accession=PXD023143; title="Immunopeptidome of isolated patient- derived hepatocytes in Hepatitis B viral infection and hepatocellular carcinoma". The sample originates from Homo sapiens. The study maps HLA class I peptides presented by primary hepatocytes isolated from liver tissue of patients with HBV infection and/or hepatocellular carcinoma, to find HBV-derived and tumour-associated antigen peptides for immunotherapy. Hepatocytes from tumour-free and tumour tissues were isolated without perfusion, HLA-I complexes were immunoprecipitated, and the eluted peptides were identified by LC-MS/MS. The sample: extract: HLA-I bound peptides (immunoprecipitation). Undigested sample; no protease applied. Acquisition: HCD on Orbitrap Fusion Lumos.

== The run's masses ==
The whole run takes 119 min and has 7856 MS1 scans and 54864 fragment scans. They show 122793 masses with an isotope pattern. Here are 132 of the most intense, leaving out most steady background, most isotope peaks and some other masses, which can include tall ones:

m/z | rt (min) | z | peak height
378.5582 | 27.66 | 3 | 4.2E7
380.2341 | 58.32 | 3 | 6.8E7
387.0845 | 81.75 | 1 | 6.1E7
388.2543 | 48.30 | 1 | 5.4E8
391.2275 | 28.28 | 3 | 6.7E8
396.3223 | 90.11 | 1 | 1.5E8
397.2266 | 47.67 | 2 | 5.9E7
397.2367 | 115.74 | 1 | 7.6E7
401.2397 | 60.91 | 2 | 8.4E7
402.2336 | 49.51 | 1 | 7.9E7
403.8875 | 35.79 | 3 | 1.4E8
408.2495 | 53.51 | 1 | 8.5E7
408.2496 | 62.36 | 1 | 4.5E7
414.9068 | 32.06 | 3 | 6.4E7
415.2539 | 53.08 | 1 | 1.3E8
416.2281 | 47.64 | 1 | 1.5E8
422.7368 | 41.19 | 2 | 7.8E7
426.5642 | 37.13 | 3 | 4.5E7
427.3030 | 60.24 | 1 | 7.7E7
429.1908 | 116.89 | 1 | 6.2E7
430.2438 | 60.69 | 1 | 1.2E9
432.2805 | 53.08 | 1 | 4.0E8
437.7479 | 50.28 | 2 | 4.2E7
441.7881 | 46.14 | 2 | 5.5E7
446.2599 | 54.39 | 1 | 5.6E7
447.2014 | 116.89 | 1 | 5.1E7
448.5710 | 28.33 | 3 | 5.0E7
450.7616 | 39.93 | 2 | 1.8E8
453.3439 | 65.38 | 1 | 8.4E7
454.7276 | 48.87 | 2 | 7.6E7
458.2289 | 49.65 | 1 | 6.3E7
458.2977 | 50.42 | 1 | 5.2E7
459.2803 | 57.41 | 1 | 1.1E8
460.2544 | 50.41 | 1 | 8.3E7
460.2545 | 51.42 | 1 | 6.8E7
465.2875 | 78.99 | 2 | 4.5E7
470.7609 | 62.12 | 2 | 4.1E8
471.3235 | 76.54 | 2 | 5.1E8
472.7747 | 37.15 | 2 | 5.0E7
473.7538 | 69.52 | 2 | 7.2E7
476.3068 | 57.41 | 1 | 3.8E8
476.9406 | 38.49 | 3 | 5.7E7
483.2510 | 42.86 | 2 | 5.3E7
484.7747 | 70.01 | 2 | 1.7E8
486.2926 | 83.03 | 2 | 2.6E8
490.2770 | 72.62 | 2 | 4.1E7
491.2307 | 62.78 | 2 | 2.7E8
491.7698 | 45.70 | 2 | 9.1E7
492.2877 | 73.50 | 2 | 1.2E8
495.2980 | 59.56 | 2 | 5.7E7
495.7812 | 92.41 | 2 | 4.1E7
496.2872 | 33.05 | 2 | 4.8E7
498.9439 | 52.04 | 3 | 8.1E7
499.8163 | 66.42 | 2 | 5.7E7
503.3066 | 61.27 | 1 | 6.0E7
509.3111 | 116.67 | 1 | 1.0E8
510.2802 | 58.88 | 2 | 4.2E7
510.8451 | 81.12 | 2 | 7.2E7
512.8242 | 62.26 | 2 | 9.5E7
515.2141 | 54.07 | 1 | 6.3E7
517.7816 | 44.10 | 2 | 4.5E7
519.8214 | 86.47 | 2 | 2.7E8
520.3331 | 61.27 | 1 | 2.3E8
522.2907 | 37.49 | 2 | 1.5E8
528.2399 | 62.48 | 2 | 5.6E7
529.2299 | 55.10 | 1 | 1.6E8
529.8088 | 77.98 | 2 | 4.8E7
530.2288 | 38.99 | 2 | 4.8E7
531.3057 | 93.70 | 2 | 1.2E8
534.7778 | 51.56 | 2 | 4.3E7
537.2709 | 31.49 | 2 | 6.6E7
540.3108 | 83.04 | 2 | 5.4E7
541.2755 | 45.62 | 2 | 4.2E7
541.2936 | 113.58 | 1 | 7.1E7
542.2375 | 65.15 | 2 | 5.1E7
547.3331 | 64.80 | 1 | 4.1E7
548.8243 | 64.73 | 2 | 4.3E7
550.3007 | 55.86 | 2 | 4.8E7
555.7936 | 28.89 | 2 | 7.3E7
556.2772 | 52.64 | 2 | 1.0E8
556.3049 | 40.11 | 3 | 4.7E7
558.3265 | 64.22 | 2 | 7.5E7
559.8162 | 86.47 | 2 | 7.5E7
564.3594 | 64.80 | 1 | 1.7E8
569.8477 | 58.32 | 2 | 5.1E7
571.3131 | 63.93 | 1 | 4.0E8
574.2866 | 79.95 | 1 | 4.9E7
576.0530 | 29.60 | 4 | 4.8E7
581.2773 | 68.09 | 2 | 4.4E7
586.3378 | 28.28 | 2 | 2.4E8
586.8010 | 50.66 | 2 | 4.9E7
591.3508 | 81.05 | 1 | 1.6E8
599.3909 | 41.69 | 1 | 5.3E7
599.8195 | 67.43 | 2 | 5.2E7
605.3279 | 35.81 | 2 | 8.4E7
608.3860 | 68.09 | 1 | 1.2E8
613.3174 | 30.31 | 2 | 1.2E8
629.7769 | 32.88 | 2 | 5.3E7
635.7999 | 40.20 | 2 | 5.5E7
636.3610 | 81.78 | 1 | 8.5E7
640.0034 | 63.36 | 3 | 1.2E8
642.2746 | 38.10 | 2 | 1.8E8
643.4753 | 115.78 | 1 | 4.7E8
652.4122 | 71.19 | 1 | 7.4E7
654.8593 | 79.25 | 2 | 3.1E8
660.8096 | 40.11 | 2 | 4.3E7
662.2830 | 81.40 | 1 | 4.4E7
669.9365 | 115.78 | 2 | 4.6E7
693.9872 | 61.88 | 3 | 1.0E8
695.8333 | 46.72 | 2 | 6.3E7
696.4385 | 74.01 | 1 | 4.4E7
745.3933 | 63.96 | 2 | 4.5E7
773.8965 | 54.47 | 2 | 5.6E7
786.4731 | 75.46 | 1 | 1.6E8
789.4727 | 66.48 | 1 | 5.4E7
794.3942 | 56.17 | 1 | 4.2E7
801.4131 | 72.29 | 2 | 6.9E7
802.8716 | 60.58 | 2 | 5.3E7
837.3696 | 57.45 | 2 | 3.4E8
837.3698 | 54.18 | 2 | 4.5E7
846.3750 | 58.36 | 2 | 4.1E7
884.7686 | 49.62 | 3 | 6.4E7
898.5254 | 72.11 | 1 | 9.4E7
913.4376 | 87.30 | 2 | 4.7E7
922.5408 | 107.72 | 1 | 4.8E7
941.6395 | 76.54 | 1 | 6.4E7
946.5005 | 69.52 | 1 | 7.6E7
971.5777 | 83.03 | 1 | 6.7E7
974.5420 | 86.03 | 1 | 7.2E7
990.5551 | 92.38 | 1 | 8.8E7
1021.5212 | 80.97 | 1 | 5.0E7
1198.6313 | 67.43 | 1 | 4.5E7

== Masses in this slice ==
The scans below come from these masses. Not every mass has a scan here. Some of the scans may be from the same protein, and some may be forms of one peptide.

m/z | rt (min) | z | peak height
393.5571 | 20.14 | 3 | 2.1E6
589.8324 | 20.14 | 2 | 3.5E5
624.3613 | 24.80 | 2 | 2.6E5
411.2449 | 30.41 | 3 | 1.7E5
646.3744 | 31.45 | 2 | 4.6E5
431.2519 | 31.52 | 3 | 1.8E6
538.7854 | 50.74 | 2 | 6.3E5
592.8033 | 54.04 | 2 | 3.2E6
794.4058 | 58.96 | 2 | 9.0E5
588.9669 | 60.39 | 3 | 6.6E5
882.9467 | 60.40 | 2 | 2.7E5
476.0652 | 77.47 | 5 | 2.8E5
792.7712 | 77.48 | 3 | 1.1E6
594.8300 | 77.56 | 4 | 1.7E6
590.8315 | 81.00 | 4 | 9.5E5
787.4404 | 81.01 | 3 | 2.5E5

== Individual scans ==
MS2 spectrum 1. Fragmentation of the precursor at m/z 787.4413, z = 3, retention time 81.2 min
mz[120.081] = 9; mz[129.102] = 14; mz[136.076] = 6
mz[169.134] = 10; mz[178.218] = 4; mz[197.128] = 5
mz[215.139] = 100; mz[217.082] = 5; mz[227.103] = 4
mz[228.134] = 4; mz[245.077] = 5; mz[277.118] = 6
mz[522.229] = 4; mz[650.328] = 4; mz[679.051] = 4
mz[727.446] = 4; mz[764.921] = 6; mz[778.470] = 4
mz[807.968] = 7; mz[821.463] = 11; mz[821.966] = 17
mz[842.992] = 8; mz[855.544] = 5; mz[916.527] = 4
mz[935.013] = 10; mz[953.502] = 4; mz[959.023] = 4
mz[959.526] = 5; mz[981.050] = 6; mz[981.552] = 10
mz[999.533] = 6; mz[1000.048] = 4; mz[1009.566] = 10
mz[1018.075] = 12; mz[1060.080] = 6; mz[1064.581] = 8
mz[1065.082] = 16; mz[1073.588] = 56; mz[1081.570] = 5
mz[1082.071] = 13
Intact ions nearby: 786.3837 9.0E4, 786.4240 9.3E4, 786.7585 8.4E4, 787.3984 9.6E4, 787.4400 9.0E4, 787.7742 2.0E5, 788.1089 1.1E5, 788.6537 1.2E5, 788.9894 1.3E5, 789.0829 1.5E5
Assigned peaks: 215.139 is y2 +PV; 727.446 is b6; 855.544 is b7 +K; 778.470 is b14 2+; 842.992 is b15 2+ +E; 916.527 is b16 2+ +F; 981.050 is b17 2+ +E; 1009.566 is b18 2+ +G; 1073.588 is b19 2+ +Q; 197.128 is y2-H2O; 1064.581 is b19-H2O 2+; 1065.082 is b19-NH3 2+; 277.118 is internal EF; 120.081 is F immonium; 981.552 is b17 2+ 13C
Sequence: TKIIRDKGTMLGKIEFEGQPV
Assignment confidence: 90%

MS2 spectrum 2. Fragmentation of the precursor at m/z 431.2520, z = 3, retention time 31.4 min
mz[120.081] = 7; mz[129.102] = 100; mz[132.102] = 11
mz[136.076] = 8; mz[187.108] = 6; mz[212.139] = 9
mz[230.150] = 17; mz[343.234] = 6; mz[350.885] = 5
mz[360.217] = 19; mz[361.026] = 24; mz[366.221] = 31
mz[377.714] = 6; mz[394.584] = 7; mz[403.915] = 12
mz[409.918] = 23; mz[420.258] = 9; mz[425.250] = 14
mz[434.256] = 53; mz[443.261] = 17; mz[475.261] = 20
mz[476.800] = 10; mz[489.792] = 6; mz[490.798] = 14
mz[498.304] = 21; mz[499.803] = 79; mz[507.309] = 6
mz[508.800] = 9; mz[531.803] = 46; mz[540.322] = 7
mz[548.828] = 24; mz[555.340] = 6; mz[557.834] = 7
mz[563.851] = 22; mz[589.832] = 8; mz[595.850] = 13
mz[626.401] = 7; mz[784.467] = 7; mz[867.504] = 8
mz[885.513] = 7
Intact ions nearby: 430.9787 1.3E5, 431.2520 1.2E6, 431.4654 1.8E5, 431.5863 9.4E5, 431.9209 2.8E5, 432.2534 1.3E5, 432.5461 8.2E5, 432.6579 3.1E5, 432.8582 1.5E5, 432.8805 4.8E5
Assigned peaks: 132.102 is y1 +L; 475.261 is y8 2+; 531.803 is y9 2+ +I; 595.850 is y10 2+ +K; 230.150 is b2 +TK; 343.234 is b3 +I; 507.309 is b9 2+; 885.513 is y8-CH4SO; 443.261 is y8-CH4SO 2+; 499.803 is y9-CH4SO 2+; 563.851 is y10-CH4SO 2+; 212.139 is b2-H2O; 498.304 is b9-H2O 2+; 409.918 is precursor-CH4SO 3+; 425.250 is precursor-H2O 3+
Sequence: TKIIRDKGTM(ox)L
Assignment confidence: 99%

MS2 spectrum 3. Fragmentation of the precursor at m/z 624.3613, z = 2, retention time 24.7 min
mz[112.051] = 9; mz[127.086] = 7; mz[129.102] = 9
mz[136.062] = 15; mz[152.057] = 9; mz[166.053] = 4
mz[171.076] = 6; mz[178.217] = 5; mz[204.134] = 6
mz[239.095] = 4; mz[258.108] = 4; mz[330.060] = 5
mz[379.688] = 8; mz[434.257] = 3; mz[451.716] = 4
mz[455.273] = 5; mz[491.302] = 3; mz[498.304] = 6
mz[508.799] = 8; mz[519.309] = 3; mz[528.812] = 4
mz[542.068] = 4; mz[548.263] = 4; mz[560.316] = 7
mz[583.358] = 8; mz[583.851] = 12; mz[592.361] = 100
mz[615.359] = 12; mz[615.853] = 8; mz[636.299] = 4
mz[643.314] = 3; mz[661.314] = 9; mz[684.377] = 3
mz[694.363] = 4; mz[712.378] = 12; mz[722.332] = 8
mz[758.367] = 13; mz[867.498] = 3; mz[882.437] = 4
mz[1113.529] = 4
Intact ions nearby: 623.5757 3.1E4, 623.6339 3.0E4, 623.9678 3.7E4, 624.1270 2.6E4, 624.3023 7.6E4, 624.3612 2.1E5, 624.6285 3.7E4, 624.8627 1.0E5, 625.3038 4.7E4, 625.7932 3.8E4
Assigned peaks: 204.134 is y2 +GK; 498.304 is b4; 129.102 is y1-H2O; 592.361 is precursor-CH4SO 2+; 615.359 is precursor-H2O 2+; 615.853 is precursor-NH3 2+
Sequence: IIRDKGTM(ox)LGK
Assignment confidence: 60%

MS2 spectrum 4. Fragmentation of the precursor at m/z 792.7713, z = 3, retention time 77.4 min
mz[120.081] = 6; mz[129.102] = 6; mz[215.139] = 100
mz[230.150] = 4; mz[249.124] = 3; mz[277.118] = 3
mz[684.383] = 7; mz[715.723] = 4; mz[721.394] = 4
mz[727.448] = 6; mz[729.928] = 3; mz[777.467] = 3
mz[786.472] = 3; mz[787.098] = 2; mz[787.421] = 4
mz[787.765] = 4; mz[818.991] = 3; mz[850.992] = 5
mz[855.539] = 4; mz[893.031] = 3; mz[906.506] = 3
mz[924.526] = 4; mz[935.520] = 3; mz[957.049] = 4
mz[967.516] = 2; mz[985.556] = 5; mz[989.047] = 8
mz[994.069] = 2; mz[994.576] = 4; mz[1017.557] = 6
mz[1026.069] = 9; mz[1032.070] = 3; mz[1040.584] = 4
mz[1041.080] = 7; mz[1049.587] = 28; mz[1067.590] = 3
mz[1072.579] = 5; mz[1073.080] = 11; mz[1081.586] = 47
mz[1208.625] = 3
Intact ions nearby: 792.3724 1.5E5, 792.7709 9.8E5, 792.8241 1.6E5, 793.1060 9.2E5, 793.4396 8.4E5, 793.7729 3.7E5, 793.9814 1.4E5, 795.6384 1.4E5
Relative to scan 1, the neutral mass is about 15.99 Da heavier. Shared peaks include that scan's b6, b7 and y2. Moved by the same mass, divided by the ion's charge: scan 1's b14 2+ to 786.472, b15 2+ to 850.992, b16 2+ to 924.526, b17 2+ to 989.047, b18 2+ to 1017.557.
Assigned peaks: 215.139 is y2 +PV; 230.150 is b2 +TK; 727.448 is b6; 855.539 is b7 +K; 729.928 is b13 2+; 786.472 is b14 2+ +I; 850.992 is b15 2+ +E; 924.526 is b16 2+ +F; 989.047 is b17 2+ +E; 1017.557 is b18 2+ +G; 1081.586 is b19 2+ +Q; 777.467 is b14-H2O 2+; 1072.579 is b19-H2O 2+; 1073.080 is b19-NH3 2+; 787.098 is precursor-NH3 3+; 249.124 is internal EF-CO; 277.118 is internal EF; 120.081 is F immonium
Sequence: TKIIRDKGTM(ox)LGKIEFEGQPV
Assignment confidence: 99%

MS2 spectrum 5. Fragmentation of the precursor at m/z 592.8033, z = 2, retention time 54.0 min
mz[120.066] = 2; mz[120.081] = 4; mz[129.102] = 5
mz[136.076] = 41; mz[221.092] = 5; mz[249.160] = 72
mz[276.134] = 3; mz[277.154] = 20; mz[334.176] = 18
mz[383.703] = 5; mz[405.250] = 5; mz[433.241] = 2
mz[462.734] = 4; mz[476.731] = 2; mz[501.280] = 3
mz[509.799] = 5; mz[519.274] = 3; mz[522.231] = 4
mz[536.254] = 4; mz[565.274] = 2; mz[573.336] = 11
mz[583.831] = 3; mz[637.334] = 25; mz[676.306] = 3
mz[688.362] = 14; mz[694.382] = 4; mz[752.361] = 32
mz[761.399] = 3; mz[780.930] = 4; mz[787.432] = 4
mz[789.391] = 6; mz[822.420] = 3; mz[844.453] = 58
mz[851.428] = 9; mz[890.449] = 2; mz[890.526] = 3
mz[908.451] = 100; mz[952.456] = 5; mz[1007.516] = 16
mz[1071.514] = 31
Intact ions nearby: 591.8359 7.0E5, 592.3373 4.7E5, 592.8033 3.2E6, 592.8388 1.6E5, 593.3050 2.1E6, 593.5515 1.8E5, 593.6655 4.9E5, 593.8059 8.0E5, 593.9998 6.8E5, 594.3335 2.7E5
Assigned peaks: 120.066 is y1 +T; 637.334 is y5; 752.361 is y6 +D; 851.428 is y7 +V; 908.451 is y8 +G; 1071.514 is y9 +Y; 277.154 is b2 +IY; 334.176 is b3 +G; 433.241 is b4 +V; 952.456 is b8; 476.731 is b8 2+; 573.336 is y5-CH4SO; 688.362 is y6-CH4SO; 787.432 is y7-CH4SO; 844.453 is y8-CH4SO; 1007.516 is y9-CH4SO; 249.160 is a2; 405.250 is a4; 221.092 is internal YG; 136.076 is Y immonium
Sequence: IYGVDTRM(ox)LT
Assignment confidence: 99%

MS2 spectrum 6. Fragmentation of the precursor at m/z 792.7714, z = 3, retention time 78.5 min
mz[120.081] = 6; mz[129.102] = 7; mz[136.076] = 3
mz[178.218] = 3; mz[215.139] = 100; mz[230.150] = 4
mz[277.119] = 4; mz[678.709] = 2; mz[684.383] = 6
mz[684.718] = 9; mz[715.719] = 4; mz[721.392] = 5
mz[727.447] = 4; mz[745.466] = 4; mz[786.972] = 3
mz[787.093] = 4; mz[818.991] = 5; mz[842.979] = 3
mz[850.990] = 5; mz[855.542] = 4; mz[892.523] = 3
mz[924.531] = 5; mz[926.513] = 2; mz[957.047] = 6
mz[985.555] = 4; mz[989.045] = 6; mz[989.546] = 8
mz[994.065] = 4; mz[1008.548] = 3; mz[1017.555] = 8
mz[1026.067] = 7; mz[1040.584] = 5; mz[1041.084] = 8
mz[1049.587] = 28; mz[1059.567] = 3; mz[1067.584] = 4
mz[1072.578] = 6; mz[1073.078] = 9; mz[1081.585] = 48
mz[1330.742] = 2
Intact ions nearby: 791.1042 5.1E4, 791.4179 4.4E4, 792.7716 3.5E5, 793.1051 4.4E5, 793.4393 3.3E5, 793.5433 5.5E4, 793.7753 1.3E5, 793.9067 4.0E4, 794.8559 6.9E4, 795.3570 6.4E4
Same precursor as scan 4. Recurring here: scan 4's b6, b7, b15 2+, b16 2+, b17 2+, b18 2+, b19 2+ and y2.
Assigned peaks: 215.139 is y2 +PV; 230.150 is b2 +TK; 727.447 is b6; 855.542 is b7 +K; 1330.742 is b12; 850.990 is b15 2+ +KIE; 924.531 is b16 2+ +F; 989.045 is b17 2+ +E; 1017.555 is b18 2+ +G; 1081.585 is b19 2+ +Q; 1008.548 is b18-H2O 2+; 1072.578 is b19-H2O 2+; 1073.078 is b19-NH3 2+; 787.093 is precursor-NH3 3+; 277.119 is internal EF; 120.081 is F immonium; 989.546 is b17 2+ 13C
Sequence: TKIIRDKGTM(ox)LGKIEFEGQPV
Assignment confidence: 90%

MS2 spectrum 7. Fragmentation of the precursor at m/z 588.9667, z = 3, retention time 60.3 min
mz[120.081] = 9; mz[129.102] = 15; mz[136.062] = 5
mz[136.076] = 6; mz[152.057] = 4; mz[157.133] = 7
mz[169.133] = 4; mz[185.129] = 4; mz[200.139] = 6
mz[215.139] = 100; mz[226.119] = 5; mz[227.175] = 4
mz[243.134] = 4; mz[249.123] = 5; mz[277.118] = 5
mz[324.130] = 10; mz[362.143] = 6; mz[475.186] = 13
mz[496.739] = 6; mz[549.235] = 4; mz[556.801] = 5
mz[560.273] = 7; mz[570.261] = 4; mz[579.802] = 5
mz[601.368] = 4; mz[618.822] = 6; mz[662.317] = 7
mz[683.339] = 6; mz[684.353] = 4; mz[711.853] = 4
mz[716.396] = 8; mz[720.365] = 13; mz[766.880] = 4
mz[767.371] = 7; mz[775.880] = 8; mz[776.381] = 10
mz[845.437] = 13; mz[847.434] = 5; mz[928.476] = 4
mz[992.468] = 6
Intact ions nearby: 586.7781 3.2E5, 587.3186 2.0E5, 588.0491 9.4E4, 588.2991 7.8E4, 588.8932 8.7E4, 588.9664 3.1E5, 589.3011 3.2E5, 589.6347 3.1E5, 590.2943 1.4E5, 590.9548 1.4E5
Relative to scan 4, this peptide measures about 611.41 Da lighter. Recurring here: scan 4's y2. Shifted by that mass, divided by the ion's charge: scan 4's b16 2+ to 618.822 (b11 2+ here), b17 2+ to 683.339 (b12 2+ here), b18 2+ to 711.853 (b13 2+ here), b19 2+ to 775.880 (b14 2+ here).
Assigned peaks: 215.139 is y2 +PV; 549.235 is b5; 662.317 is b6 +L; 847.434 is b8 +GK; 618.822 is b11 2+ +IEF; 683.339 is b12 2+ +E; 711.853 is b13 2+ +G; 775.880 is b14 2+ +Q; 226.119 is b2-H2O; 766.880 is b14-H2O 2+; 767.371 is b14-NH3 2+; 243.134 is internal IE; 249.123 is internal EF-CO; 277.118 is internal EF; 120.081 is F immonium; 776.381 is b14 2+ 13C
Sequence: DKGTM(ox)LGKIEFEGQPV
Assignment confidence: 90%

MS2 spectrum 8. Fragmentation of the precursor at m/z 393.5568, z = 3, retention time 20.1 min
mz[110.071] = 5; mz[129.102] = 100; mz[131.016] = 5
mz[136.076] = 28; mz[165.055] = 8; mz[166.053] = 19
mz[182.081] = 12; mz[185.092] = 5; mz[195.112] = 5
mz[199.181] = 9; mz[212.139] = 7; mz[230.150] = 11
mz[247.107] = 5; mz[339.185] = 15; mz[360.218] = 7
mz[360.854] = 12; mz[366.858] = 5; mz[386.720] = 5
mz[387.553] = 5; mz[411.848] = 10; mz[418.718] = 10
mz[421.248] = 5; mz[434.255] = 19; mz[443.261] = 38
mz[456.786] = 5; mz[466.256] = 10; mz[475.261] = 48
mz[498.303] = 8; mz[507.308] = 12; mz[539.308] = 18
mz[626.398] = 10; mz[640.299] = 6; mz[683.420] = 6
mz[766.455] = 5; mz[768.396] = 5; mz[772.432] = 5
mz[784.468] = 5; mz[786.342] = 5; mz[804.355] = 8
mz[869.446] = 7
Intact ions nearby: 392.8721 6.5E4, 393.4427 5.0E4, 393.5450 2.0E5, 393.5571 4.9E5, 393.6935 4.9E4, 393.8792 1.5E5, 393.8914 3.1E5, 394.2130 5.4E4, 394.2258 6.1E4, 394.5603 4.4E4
Relative to scan 2, this peptide measures about 113.09 Da lighter. Recurring here: scan 2's b2 and b9 2+. Moved by the same mass, divided by the ion's charge: that scan's y8 2+ to 418.718 (y7 2+ here), y9 2+ to 475.261 (y8 2+ here), y10 2+ to 539.308 (y9 2+ here).
Assigned peaks: 166.053 is y1 +M(ox); 418.718 is y7 2+; 475.261 is y8 2+ +I; 539.308 is y9 2+ +K; 230.150 is b2 +TK; 456.786 is b8 2+; 507.308 is b9 2+ +T; 772.432 is y7-CH4SO; 386.720 is y7-CH4SO 2+; 443.261 is y8-CH4SO 2+; 466.256 is y8-H2O 2+; 212.139 is b2-H2O; 498.303 is b9-H2O 2+; 387.553 is precursor-H2O 3+
Sequence: TKIIRDKGTM(ox)
Assignment confidence: 99%

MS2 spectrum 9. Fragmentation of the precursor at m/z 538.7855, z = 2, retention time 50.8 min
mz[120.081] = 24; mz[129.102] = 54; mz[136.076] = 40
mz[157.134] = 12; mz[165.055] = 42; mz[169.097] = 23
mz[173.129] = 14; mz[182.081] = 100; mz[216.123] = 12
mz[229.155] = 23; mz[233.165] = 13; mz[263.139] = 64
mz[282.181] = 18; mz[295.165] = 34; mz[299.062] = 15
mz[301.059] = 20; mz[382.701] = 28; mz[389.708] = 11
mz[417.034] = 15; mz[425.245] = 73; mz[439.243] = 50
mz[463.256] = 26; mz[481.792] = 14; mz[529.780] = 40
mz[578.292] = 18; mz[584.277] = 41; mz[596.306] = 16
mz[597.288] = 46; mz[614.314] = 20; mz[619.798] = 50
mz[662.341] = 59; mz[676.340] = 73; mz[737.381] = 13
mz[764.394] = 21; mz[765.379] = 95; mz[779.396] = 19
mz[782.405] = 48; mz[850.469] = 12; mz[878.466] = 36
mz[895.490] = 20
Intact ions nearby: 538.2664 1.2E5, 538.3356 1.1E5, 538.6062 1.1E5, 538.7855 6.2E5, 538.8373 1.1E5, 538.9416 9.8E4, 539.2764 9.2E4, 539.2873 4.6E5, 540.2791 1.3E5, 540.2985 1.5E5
Assigned peaks: 182.081 is y1 +Y; 295.165 is y2 +I; 463.256 is y4 +PA; 614.314 is b5; 782.405 is b7 +PA; 895.490 is b8 +I; 596.306 is b5-H2O; 597.288 is b5-NH3; 764.394 is b7-H2O; 765.379 is b7-NH3; 382.701 is b7-H2O 2+; 878.466 is b8-NH3; 439.243 is b8-H2O 2+; 529.780 is precursor-H2O 2+; 169.097 is internal PA; 282.181 is internal PAI; 136.076 is Y immonium
Sequence: QEEKVPAIY
Assignment confidence: 90%

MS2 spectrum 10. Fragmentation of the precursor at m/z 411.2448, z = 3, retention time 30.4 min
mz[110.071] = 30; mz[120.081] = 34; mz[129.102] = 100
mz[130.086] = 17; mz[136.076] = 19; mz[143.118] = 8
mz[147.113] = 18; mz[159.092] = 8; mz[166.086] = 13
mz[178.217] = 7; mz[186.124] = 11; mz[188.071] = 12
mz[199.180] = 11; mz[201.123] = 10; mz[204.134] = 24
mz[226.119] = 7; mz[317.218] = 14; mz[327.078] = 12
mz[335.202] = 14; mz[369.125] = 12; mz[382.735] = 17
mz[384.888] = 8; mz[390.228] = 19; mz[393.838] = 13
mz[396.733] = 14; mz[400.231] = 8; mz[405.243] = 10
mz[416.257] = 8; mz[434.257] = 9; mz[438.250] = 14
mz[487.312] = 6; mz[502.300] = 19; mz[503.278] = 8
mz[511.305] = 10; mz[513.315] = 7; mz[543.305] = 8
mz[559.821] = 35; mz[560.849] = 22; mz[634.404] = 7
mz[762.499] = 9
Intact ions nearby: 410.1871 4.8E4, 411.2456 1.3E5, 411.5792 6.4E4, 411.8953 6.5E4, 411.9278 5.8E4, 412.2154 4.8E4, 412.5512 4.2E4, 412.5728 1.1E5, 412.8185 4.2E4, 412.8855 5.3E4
Assigned peaks: 147.113 is y1 +K; 204.134 is y2 +G; 317.218 is y3 +L; 503.278 is y9 2+; 559.821 is y10 2+ +I; 543.305 is b10 2+; 129.102 is y1-H2O; 130.086 is y1-NH3; 186.124 is y2-H2O; 199.180 is a2; 405.243 is precursor-H2O 3+; 400.231 is internal RDK; 513.315 is internal IRDK
Sequence: IIRDKGTMLGK
Assignment confidence: 99%

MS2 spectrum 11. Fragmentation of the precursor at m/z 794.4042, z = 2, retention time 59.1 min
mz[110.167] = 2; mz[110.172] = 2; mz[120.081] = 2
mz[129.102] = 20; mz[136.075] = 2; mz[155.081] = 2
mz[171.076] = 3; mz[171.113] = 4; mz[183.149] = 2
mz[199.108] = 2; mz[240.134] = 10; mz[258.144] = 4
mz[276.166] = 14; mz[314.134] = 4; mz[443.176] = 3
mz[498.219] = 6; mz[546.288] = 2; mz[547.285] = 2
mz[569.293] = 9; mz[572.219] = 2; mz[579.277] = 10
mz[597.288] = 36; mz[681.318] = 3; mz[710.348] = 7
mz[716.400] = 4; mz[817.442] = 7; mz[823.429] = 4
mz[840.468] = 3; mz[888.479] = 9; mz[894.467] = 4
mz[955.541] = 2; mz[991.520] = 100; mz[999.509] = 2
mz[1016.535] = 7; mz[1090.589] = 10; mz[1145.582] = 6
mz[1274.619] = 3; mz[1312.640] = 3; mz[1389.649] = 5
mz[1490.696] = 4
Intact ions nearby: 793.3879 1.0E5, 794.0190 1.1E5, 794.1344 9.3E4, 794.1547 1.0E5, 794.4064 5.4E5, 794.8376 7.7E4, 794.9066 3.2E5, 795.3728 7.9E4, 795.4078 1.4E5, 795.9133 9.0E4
Assigned peaks: 276.166 is y2 +TR; 547.285 is y5 +GVD; 710.348 is y6 +Y; 823.429 is y7 +I; 894.467 is y8 +A; 991.520 is y9 +P; 1090.589 is y10 +V; 498.219 is b4; 597.288 is b5 +V; 1312.640 is b12; 579.277 is b5-H2O; 569.293 is a5; 240.134 is internal EK-H2O; 258.144 is internal EK; 136.075 is Y immonium
Sequence: (pyro)-QEEKVPAIYGVDTR
Assignment confidence: 99%

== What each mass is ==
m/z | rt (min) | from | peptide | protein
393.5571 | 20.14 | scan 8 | TKIIRDKGTM(ox) | CPS1
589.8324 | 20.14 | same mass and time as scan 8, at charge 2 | TKIIRDKGTM(ox) | CPS1
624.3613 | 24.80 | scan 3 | IIRDKGTM(ox)LGK (uncertain) | CPS1, if the peptide is right
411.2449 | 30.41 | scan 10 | IIRDKGTMLGK | CPS1
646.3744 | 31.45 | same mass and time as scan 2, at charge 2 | TKIIRDKGTM(ox)L | CPS1
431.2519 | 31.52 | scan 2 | TKIIRDKGTM(ox)L | CPS1
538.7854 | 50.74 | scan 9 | QEEKVPAIY | CPS1
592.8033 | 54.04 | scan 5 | IYGVDTRM(ox)LT | CPS1
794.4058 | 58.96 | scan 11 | (pyro)-QEEKVPAIYGVDTR | CPS1
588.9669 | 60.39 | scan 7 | DKGTM(ox)LGKIEFEGQPV | CPS1
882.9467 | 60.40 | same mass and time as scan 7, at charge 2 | DKGTM(ox)LGKIEFEGQPV | CPS1
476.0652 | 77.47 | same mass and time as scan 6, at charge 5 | TKIIRDKGTM(ox)LGKIEFEGQPV | CPS1
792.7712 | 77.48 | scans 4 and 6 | TKIIRDKGTM(ox)LGKIEFEGQPV | CPS1
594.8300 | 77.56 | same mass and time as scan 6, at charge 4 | TKIIRDKGTM(ox)LGKIEFEGQPV | CPS1
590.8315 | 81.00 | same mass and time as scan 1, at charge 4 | TKIIRDKGTMLGKIEFEGQPV | CPS1
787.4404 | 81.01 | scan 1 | TKIIRDKGTMLGKIEFEGQPV | CPS1

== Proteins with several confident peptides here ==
- Scans 1, 2, 4, 5, 6, 7, 8, 9, 10 and 11: 8 peptides of Carbamoyl-phosphate synthase [ammonia], mitochondrial (CPS1, P31327). These scans cover residues 154-190 of its 1500 residues. Scan 3 may belong here too.